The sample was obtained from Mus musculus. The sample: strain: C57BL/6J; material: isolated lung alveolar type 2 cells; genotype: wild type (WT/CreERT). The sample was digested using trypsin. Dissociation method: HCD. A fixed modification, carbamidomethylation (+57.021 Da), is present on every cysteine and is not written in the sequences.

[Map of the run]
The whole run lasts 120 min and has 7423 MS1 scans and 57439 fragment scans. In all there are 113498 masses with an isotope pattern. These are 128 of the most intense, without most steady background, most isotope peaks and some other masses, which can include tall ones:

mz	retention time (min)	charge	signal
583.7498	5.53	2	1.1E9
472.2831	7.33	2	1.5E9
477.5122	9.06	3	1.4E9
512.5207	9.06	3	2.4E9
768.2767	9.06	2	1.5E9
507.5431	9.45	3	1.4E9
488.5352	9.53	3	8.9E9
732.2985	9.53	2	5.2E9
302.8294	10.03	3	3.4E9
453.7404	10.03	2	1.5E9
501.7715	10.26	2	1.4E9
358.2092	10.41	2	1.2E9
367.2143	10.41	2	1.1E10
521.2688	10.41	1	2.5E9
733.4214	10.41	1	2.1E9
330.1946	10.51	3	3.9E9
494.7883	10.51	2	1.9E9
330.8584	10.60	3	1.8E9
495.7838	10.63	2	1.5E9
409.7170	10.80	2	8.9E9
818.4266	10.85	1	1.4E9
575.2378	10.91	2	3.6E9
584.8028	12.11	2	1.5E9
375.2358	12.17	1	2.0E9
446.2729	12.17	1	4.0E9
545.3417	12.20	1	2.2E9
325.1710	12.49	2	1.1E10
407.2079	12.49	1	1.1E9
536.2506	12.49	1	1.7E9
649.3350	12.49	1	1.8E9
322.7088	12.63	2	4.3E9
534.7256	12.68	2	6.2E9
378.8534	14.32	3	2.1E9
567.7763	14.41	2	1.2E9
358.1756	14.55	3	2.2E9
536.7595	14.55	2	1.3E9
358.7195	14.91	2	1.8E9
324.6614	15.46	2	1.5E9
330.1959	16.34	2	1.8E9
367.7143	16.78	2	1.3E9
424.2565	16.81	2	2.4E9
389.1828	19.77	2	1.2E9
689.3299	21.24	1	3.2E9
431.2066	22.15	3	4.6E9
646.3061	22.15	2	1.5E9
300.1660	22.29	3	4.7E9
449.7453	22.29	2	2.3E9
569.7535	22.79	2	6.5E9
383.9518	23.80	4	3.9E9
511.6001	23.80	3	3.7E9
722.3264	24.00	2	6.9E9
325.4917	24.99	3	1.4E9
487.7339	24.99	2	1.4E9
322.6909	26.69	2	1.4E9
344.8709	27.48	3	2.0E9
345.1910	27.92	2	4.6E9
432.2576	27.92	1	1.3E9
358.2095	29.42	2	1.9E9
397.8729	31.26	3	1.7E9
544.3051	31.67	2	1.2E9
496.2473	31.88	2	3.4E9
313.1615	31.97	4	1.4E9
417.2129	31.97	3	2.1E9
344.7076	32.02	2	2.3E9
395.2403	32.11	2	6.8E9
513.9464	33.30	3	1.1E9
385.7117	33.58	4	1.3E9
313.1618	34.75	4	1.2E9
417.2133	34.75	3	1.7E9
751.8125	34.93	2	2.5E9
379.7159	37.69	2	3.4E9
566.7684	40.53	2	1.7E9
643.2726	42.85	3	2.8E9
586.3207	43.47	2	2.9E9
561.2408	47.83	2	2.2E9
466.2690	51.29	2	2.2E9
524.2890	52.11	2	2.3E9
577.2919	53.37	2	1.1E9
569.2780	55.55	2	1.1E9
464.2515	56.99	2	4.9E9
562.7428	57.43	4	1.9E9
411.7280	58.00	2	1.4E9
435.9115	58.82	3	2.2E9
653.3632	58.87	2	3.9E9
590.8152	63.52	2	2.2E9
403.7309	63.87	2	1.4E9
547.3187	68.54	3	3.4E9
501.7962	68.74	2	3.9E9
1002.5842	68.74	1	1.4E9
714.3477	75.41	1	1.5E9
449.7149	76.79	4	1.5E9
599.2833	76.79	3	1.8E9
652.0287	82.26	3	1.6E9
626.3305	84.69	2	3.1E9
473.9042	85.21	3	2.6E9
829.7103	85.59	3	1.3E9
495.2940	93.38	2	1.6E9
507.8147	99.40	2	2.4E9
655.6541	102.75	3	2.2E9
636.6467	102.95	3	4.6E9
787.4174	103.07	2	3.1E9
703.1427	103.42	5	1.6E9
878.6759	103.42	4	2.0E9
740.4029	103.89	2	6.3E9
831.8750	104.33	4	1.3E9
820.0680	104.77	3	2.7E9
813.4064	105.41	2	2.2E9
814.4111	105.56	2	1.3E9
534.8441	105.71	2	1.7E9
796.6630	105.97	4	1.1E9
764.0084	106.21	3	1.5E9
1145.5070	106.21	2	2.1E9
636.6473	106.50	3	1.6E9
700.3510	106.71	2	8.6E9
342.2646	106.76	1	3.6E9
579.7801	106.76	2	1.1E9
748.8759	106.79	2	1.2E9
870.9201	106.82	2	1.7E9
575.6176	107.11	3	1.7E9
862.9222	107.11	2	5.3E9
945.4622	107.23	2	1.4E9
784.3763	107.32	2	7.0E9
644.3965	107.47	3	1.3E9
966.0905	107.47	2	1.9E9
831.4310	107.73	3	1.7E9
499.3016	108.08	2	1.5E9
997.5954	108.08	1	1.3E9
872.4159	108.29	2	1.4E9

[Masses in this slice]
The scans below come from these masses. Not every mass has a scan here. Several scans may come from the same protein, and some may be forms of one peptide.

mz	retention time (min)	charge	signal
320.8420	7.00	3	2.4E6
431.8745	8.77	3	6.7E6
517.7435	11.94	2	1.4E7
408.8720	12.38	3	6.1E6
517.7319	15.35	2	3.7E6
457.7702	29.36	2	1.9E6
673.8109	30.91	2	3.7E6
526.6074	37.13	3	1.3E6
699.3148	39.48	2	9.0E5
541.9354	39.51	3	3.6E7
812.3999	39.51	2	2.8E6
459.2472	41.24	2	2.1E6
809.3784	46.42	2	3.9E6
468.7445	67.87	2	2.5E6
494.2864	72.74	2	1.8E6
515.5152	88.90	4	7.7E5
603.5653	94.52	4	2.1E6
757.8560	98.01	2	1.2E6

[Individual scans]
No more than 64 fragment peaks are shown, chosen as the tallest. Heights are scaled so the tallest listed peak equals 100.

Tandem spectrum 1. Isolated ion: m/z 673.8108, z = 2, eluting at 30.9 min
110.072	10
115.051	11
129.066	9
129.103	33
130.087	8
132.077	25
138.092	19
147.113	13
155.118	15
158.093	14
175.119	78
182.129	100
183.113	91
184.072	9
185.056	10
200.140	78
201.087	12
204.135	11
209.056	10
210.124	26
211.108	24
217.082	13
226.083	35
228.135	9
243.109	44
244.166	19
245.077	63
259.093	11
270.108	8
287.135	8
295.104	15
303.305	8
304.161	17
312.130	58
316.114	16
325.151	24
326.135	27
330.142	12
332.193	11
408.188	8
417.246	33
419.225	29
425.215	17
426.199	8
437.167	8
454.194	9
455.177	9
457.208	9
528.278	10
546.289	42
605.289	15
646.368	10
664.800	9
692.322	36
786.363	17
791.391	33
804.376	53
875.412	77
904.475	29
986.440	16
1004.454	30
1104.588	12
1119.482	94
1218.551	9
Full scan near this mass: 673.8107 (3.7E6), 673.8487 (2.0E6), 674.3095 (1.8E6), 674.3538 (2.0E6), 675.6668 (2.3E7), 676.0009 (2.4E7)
First choice: QVDEAEEEIER - very high
Protein: Cingulin (Cgn, P59242)
Fragment annotation:
158.09  y1-NH3+
175.12  y1+
200.14  a2+
201.09  int(EA)
210.12  b2-H2O+
211.11  b2-NH3+
217.08  int(DE-CO)
228.14  b2+
245.08  int(DE)
259.09  int(EE)
287.14  y2-NH3+
304.16  y2+
316.11  int(DEA)
325.15  b3-H2O+
326.14  b3-NH3+
417.25  y3+
454.19  b4-H2O+
455.18  b4-NH3+
528.28  y4-H2O+
546.29  y4+
664.80  prec-H2O++
786.36  y6-H2O+
804.38  y6+
875.41  y7+
986.44  y8-H2O+
1004.45  y8+
1119.48  y9+
1218.55  y10+
Another precursor seems to contribute: NQSIIVSGESGAGK, 2+, precursor 673.85. Ions: y1+ 147.11, y2+ 204.14, b2+ 243.11, b3+ 330.14, y4+ 332.19, y5+ 419.23, y7+ 605.29, y8+ 692.32, y9+ 791.39, y10+ 904.48, y12+ 1104.59

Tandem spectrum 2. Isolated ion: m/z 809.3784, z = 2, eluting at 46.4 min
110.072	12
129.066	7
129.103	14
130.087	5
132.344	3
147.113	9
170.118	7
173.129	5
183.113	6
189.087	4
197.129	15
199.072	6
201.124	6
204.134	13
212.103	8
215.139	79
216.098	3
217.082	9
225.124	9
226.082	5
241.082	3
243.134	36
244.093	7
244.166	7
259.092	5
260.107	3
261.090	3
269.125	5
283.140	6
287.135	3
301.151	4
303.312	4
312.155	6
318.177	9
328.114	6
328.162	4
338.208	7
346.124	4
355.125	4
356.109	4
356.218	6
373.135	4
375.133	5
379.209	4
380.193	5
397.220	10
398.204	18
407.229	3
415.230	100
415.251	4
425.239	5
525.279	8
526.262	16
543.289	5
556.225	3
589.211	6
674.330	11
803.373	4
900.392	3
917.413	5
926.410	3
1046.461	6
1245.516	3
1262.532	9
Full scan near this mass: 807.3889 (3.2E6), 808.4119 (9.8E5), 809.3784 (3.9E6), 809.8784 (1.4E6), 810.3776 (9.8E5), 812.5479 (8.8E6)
First choice: EILSEENEMQPNGK - very high
Protein: Long-chain-fatty-acid--CoA ligase 4 (Acsl4, Q9QUJ7)
Fragment annotation:
129.10  y1-H2O+
130.09  y1-NH3+
147.11  y1+
173.13  int(LS-CO)
183.11  int(LS-H2O)
189.09  int(SE-CO)
199.07  int(SE-H2O)
201.12  int(LS)
204.13  y2+
212.10  int(PN)
215.14  a2+
216.10  int(EN-CO)
217.08  int(SE)
225.12  b2-H2O+
226.08  int(EN-H2O)
241.08  int(EE-H2O)
243.13  b2+
244.09  int(EN)
259.09  int(EE)
260.11  int(MQ)
261.09  int(EM)
269.13  int(PNG)
301.15  y3-NH3+
318.18  y3+
328.11  int(SEE-H2O)
338.21  b3-H2O+
346.12  int(SEE)
355.13  int(EEN-H2O)
356.22  b3+
373.14  int(EEN)
375.13  int(NEM)
397.22  y4-H2O+
398.20  y4-NH3+
415.23  y4+
425.24  b4-H2O+
526.26  y5-NH3+
543.29  y5+
674.33  y6+
803.37  y7+
900.39  y8-NH3+
917.41  y8+
926.41  b8-H2O+
1046.46  y9+
1245.52  y11-NH3+
1262.53  y11+

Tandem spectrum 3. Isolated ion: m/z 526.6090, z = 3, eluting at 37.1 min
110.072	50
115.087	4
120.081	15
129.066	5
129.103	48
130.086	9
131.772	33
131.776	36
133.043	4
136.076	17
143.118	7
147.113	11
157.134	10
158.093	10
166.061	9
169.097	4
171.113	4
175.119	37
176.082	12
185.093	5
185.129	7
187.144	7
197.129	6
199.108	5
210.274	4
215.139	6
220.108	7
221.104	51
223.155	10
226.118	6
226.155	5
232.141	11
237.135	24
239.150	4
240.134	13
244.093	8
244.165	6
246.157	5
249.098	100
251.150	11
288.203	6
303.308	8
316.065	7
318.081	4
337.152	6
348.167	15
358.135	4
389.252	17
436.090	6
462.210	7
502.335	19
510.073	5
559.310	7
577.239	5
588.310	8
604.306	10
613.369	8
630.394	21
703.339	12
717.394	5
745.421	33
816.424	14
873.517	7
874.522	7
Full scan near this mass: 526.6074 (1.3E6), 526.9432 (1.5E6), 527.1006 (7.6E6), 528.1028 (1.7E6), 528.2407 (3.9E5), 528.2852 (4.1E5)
First choice: (-17.03)-QHVNDQKDQLTLR - very high
Protein: Cingulin (Cgn, P59242)
Fragment annotation:
110.07  immonium H
158.09  y1-NH3+
175.12  y1+
187.14  int(LT-CO)
197.13  int(LT-H2O)
215.14  int(LT)
221.10  a2+
237.14  int(HV)
244.09  int(DQ)
249.10  b2+
288.20  y2+
348.17  b3+
358.14  int(NDQ)
389.25  y3+
462.21  b4+
502.34  y4+
577.24  b5+
613.37  y5-NH3+
630.39  y5+
745.42  y6+
873.52  y7+
874.52  y7+ isotope

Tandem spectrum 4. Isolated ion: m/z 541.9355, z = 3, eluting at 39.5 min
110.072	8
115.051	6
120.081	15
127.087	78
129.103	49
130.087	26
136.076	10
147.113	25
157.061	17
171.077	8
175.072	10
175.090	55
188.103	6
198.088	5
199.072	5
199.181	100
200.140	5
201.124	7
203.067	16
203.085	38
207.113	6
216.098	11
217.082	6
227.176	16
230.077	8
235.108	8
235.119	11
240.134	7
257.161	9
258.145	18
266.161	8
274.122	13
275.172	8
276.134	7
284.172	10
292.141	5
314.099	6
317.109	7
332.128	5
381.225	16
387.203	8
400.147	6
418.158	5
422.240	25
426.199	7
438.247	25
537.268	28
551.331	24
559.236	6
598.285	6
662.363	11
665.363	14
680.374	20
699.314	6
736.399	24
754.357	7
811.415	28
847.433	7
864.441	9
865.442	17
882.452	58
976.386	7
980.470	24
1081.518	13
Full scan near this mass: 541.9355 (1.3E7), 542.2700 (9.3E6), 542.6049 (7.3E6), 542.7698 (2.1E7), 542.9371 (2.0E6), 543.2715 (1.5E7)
First choice: LLSDNTDEAKDFQK - very high
Protein: Tetraspanin-8 (Tspan8, Q8R3G9)
Fragment annotation:
120.08  immonium F
129.10  y1-H2O+
130.09  y1-NH3+
147.11  y1+
199.18  a2+
227.18  b2+
257.16  y2-H2O+
258.15  y2-NH3+
275.17  y2+
317.11  int(SDN)
418.16  int(SDNT)
422.24  y3+
537.27  y4+
598.29  y10++
665.36  y5+
699.31  y12++
736.40  y6+
847.43  y7-H2O+
865.44  y7+
980.47  y8+
1081.52  y9+

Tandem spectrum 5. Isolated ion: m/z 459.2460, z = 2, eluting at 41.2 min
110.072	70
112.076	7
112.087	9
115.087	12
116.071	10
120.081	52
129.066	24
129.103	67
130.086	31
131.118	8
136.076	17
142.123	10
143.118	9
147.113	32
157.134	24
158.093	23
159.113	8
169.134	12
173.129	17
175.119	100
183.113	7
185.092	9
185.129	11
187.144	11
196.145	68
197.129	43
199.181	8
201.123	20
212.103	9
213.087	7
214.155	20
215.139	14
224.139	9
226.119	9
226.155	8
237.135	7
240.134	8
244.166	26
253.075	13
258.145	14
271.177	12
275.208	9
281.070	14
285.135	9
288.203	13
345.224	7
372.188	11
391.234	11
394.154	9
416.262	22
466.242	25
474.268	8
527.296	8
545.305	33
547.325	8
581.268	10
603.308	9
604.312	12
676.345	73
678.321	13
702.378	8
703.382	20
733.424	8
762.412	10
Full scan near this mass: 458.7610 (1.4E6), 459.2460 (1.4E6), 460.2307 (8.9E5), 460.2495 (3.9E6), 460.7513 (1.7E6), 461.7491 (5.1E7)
First choice: QIMEQLR - high
Protein: Testis-specific gene 10 protein (Tsga10, Q6NY15)
Fragment annotation:
112.09  immonium R-NH3
158.09  y1-NH3+
175.12  y1+
214.16  a2+
224.14  b2-H2O+
271.18  y2-NH3+
288.20  y2+
416.26  y3+
527.30  y4-H2O+
545.31  y4+
676.35  y5+

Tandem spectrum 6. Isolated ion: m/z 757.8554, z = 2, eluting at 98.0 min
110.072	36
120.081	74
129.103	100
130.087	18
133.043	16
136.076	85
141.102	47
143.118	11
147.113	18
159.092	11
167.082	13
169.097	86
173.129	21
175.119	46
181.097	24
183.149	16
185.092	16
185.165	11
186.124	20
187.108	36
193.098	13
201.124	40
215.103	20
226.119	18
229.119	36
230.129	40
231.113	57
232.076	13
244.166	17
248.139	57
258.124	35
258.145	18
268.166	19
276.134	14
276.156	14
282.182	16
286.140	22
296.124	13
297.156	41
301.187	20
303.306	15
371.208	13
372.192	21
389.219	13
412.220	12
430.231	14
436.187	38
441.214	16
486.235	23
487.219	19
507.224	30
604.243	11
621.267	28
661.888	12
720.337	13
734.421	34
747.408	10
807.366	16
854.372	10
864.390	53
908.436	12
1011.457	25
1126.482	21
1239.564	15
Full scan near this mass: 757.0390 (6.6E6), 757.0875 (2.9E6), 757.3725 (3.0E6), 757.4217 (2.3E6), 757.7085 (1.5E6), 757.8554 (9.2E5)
First choice: QFLDFGSVNACEK - very high
Protein: [Pyruvate dehydrogenase (acetyl-transferring)] kinase isozyme 1, mitochondrial (Pdk1, Q8BFP9)
Fragment annotation:
120.08  immonium F
129.10  y1-H2O+
130.09  y1-NH3+
133.04  immonium C(cam)
147.11  y1+
248.14  a2+
258.12  b2-H2O+
258.15  y2-H2O+
276.13  b2+
276.16  y2+
371.21  b3-H2O+
372.19  b3-NH3+
389.22  b3+
436.19  y3+
486.24  b4-H2O+
487.22  b4-NH3+
507.22  y4+
604.24  y5-NH3+
621.27  y5+
720.34  y6+
807.37  y7+
864.39  y8+
1011.46  y9+
1126.48  y10+

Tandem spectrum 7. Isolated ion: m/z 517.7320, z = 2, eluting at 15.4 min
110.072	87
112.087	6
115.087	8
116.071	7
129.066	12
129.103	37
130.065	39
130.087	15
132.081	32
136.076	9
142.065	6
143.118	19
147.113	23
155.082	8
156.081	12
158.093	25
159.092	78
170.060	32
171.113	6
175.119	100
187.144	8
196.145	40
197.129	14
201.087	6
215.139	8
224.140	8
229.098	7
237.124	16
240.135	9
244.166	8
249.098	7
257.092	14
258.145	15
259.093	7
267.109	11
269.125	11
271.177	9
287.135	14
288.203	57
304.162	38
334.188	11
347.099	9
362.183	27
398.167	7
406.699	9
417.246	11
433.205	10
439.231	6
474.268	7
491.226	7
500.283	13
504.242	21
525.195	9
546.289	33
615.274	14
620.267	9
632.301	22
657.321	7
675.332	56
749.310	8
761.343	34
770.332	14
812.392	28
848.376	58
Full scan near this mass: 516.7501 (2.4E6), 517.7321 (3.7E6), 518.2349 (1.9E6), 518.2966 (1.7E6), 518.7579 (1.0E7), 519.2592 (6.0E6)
First choice: WSEQAEER - very high
Protein: Golgin subfamily A member 2 (Golga2, Q921M4)
Fragment annotation:
112.09  immonium R-NH3
158.09  y1-NH3+
159.09  immonium W
175.12  y1+
287.14  y2-NH3+
304.16  y2+
433.21  y3+
504.24  y4+
615.27  y5-NH3+
632.30  y5+
761.34  y6+
848.38  y7+

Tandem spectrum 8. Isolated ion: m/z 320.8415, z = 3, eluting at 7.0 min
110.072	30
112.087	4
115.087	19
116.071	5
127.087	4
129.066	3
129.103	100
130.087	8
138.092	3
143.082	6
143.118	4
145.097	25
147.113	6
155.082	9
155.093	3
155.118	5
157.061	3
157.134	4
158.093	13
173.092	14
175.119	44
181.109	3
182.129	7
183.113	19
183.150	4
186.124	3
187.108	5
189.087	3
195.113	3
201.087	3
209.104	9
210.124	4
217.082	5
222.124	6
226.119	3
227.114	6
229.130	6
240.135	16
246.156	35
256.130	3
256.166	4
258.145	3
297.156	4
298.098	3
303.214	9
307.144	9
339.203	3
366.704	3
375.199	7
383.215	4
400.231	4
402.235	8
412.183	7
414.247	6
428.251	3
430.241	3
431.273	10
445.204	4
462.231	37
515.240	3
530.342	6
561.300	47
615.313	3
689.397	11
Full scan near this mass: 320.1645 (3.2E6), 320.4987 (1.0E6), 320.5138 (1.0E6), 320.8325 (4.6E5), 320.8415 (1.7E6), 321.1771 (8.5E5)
First choice: AAEKVSEAR - very high
Protein: V-type proton ATPase subunit G 1 (Atp6v1g1, Q9CR51)
Fragment annotation:
112.09  immonium R-NH3
115.09  a2+
143.08  b2+
158.09  y1-NH3+
175.12  y1+
229.13  y2-NH3+
246.16  y2+
375.20  y3+
428.25  int(AEKV)
445.20  y4-NH3+
462.23  y4+
561.30  y5+
689.40  y6+

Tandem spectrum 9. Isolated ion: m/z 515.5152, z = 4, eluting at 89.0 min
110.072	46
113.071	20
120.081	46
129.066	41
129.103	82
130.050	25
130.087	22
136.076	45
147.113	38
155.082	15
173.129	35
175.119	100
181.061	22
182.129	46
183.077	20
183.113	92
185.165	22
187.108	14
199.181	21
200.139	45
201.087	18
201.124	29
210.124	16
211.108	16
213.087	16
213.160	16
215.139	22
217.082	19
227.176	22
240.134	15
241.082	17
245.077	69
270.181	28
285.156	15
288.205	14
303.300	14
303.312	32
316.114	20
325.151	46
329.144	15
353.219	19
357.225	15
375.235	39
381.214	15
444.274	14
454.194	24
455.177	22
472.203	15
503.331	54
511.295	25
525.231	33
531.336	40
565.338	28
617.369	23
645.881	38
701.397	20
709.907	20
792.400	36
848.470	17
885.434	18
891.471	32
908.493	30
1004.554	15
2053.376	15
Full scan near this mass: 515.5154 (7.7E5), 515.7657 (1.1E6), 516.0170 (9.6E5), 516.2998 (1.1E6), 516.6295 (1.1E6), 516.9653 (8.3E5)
First choice: QVDEAEEEIERLDSLRK - high
Protein: Cingulin (Cgn, P59242)
Fragment annotation:
129.10  y1-H2O+
130.09  y1-NH3+
147.11  y1+
200.14  a2+
210.12  b2-H2O+
211.11  b2-NH3+
316.11  int(DEA)
325.15  b3-H2O+
357.23  int(SLR)
444.27  y7++
454.19  b4-H2O+
455.18  b4-NH3+
472.20  b4+
503.33  y4+
525.23  b5-H2O+
565.34  y9++

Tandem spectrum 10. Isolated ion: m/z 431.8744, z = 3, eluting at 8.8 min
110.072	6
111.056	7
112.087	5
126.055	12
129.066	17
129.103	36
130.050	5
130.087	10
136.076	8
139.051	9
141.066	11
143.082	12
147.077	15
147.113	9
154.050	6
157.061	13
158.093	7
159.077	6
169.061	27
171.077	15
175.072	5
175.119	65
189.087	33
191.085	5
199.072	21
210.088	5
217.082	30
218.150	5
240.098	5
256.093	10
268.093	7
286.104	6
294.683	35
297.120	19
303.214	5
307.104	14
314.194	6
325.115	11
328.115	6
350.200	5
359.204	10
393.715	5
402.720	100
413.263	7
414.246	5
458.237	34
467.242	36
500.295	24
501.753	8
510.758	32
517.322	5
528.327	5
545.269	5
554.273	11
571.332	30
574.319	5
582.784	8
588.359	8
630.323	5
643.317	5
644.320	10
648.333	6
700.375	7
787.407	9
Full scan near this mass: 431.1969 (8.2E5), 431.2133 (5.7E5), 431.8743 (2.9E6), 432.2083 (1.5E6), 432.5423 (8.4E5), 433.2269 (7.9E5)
First choice: EGSSESEASVRR - very high
Protein: Cingulin (Cgn, P59242)
Fragment annotation:
112.09  immonium R-NH3
147.08  int(SS-CO)
157.06  int(SS-H2O)
158.09  y1-NH3+
159.08  a2+
169.06  b2-H2O+
175.07  int(SS)
175.12  y1+
189.09  int(SE-CO)
199.07  int(SE-H2O)
217.08  int(SE)
256.09  b3-H2O+
294.68  y5++
314.19  y2-NH3+
350.20  y6-H2O++
359.20  y6++
393.72  y7-H2O++
402.72  y7++
413.26  y3-NH3+
414.25  int(ASVR)
458.24  y8-H2O++
467.24  y8++
500.30  y4-NH3+
501.75  y9-H2O++
510.76  y9++
517.32  y4+
545.27  y10-H2O++
554.27  y10++
571.33  y5-NH3+
582.78  y11++
588.36  y5+
700.38  y6-NH3+
787.41  y7-NH3+

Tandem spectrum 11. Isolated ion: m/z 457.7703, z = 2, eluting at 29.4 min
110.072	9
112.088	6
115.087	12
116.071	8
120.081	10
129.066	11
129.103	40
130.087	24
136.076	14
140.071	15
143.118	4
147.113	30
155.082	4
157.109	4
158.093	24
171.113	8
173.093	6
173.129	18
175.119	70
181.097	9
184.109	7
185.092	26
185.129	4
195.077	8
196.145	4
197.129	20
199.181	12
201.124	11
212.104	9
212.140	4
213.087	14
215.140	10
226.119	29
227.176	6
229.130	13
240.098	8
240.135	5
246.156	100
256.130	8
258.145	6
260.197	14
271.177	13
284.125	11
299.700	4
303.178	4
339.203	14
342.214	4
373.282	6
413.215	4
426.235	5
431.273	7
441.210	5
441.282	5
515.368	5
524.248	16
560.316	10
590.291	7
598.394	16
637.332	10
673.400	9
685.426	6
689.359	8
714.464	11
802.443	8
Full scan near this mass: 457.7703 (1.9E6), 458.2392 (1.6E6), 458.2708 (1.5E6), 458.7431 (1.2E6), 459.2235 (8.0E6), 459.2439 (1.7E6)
First choice: QTSPQLIK - very high
Protein: Probable E3 ubiquitin-protein ligase HERC4 (Herc4, Q6PAV2)
Fragment annotation:
129.10  y1-H2O+
130.09  y1-NH3+
147.11  y1+
212.10  b2-H2O+
213.09  b2-NH3+
260.20  y2+
299.70  y5++
373.28  y3+
524.25  b5-H2O+
598.39  y5+
637.33  b6-H2O+
685.43  y6+

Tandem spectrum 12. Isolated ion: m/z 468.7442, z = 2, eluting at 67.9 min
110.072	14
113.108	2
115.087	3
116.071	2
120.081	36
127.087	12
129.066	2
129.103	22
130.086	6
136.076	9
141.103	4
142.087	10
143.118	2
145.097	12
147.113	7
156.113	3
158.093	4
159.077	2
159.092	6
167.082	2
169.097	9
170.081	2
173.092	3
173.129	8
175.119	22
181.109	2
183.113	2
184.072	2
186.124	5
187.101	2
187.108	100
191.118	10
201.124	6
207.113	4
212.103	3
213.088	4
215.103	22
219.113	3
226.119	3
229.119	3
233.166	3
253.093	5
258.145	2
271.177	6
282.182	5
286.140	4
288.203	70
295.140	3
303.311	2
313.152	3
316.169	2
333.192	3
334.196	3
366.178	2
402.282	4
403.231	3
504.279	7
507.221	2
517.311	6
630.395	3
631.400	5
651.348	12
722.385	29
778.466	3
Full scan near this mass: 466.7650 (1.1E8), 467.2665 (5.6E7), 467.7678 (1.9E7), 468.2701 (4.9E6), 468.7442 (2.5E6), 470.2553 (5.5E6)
First choice: DVAFTDLR - very high
Protein: Testis-specific gene 10 protein (Tsga10, Q6NY15)
Fragment annotation:
120.08  immonium F
158.09  y1-NH3+
175.12  y1+
187.11  a2+
191.12  int(AF-CO)
201.12  int(DL-CO)
215.10  b2+
219.11  int(AF)
229.12  int(DL)
258.15  a3+
271.18  y2-NH3+
286.14  b3+
288.20  y2+
403.23  y3+
504.28  y4+
651.35  y5+
722.39  y6+

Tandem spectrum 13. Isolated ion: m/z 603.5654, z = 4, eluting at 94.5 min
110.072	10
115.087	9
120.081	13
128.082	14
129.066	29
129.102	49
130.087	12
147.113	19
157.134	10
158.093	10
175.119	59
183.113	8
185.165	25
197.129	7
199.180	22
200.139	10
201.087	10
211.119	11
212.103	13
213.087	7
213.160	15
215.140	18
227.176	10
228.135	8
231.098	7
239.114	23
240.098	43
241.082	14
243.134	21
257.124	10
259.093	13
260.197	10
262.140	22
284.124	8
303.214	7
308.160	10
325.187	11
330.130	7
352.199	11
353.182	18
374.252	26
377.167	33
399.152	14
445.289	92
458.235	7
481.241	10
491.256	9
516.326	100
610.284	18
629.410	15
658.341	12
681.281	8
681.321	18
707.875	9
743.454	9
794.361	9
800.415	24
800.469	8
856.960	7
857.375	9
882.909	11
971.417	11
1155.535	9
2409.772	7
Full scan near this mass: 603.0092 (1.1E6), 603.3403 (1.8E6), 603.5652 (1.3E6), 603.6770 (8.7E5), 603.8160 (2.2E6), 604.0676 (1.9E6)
First choice: QQLEEALNAAREEEGNLAAAKR - very high
Protein: a variant or close relative of Cingulin (Cgn, P59242)
Fragment annotation:
158.09  y1-NH3+
175.12  y1+
200.14  int(AK)
201.09  int(EA)
215.14  int(LE-CO)
228.14  int(LN)
231.10  int(EE-CO)
239.11  b2-H2O+
240.10  b2-NH3+
241.08  int(EE-H2O)
243.13  int(LE)
257.12  b2+
259.09  int(EE)
303.21  y2+
330.13  int(EEA)
352.20  b3-H2O+
353.18  b3-NH3+
374.25  y3+
445.29  y4+
481.24  b4-H2O+
516.33  y5+
610.28  b5-H2O+
629.41  y6+
681.32  b6-H2O+
707.88  y13++
743.45  y7+
800.42  y15++
800.47  y8+
856.96  y16++
882.91  b16-H2O++

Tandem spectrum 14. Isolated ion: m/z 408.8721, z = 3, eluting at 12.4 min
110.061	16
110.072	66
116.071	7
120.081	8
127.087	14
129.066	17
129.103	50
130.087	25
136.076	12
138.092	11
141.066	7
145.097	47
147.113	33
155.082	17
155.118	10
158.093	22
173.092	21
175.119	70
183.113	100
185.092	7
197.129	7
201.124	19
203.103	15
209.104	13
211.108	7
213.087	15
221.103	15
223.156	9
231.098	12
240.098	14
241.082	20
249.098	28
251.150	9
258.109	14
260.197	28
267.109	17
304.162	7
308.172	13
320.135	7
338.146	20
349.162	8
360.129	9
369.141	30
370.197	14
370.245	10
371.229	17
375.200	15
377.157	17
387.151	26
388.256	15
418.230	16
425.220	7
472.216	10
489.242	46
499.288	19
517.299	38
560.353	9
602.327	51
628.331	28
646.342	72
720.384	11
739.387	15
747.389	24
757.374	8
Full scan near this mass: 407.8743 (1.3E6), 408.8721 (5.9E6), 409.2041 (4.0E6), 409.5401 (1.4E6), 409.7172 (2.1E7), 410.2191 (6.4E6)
First choice: EVEQHLNAER - very high
Protein: Testis-specific gene 10 protein (Tsga10, Q6NY15)
Fragment annotation:
110.07  immonium H
158.09  y1-NH3+
175.12  y1+
201.12  a2+
211.11  b2-H2O+
304.16  y2+
370.20  y6++
375.20  y3+
425.22  y7-H2O++
472.22  y4-NH3+
489.24  y4+
602.33  y5+
739.39  y6+

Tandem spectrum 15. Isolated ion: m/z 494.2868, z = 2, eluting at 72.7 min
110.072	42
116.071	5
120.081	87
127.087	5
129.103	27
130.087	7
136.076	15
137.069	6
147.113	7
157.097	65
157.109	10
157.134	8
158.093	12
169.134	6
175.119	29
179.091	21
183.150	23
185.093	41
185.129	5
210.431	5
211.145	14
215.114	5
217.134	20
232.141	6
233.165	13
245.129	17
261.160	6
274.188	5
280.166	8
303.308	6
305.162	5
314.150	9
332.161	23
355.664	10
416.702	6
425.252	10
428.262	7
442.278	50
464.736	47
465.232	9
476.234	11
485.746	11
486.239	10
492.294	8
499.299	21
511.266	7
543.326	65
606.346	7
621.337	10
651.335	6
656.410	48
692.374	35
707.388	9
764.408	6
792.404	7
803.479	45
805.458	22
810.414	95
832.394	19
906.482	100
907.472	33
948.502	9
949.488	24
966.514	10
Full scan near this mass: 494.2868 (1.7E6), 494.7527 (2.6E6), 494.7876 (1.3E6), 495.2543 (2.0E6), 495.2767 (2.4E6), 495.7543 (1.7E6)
First choice: SPFITPIGR - very high
Protein: ATP-dependent RNA helicase DHX29 (Dhx29, Q6PGC1)
Fragment annotation:
120.08  immonium F
157.10  a2+
157.11  y1-H2O+
158.09  y1-NH3+
175.12  y1+
185.09  b2+
215.11  y2-NH3+
232.14  y2+
314.15  b3-H2O+
332.16  b3+
425.25  y4-NH3+
442.28  y4+
543.33  y5+
656.41  y6+
803.48  y7+
Another precursor seems to contribute: SPIAEAVFR, 2+, precursor 495.28. Ions: y4+ 492.29, y5+ 621.34, y6+ 692.37, y7+ 805.46

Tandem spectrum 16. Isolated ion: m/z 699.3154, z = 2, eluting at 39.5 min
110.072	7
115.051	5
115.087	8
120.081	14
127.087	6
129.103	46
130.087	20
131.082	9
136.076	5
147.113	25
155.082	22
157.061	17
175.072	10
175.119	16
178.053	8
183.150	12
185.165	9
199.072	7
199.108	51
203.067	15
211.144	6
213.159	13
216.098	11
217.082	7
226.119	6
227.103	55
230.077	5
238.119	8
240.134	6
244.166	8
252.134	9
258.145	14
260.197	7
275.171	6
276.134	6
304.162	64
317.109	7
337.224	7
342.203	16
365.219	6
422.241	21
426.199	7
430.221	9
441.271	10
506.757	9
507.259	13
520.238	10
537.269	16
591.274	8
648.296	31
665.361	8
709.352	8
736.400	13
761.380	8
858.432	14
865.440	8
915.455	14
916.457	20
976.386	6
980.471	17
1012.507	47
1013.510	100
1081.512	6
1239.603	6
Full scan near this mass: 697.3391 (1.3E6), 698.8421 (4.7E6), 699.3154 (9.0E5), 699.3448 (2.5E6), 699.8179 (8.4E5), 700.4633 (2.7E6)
Against scan 4, this peptide measures about 226.17 Da lighter. The two peak together, so the shorter may have broken off the longer in the ion source. Recurring here: that scan's y2+, y3+, y4+, y5+, y6+, y7+, y8+ and y9+.
First choice: SDNTDEAKDFQK - very high
Protein: Tetraspanin-8 (Tspan8, Q8R3G9)
Fragment annotation:
120.08  immonium F
129.10  y1-H2O+
130.09  y1-NH3+
147.11  y1+
175.07  a2+
203.07  b2+
258.15  y2-NH3+
275.17  y2+
317.11  b3+
422.24  y3+
520.24  y4-NH3+
537.27  y4+
665.36  y5+
736.40  y6+
865.44  y7+
976.39  b9+
980.47  y8+
1081.51  y9+

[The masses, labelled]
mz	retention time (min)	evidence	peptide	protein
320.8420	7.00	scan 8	AAEKVSEAR	Atp6v1g1
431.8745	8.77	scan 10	EGSSESEASVRR	Cgn
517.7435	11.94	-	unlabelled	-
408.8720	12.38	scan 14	EVEQHLNAER	Tsga10
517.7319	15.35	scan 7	WSEQAEER	Golga2
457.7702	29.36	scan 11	QTSPQLIK	Herc4
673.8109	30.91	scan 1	QVDEAEEEIER	Cgn
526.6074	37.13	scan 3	(-17.03)-QHVNDQKDQLTLR	Cgn
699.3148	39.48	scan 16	SDNTDEAKDFQK	Tspan8
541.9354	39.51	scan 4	LLSDNTDEAKDFQK	Tspan8
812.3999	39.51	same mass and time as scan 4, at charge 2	LLSDNTDEAKDFQK	Tspan8
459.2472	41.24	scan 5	QIMEQLR	Tsga10
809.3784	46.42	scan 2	EILSEENEMQPNGK	Acsl4
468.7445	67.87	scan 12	DVAFTDLR	Tsga10
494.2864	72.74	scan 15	SPFITPIGR	Dhx29
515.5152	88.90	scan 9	QVDEAEEEIERLDSLRK	Cgn
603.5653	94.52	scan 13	QQLEEALNAAREEEGNLAAAKR	a variant or close relative of Cgn
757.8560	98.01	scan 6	QFLDFGSVNACEK	Pdk1

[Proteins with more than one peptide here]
- Scans 1, 3, 9, 10 and 13: 5 peptides of Cingulin (Cgn, P59242) or of its close relatives.
- Scans 4 and 16: 2 peptides of Tetraspanin-8 (Tspan8, Q8R3G9). These scans cover residues 127-140 of its 235 residues.
- Scans 5, 12 and 14: 3 peptides of Testis-specific gene 10 protein (Tsga10, Q6NY15). These scans cover residues 106-113, 412-418 and 465-474 of its 697 residues.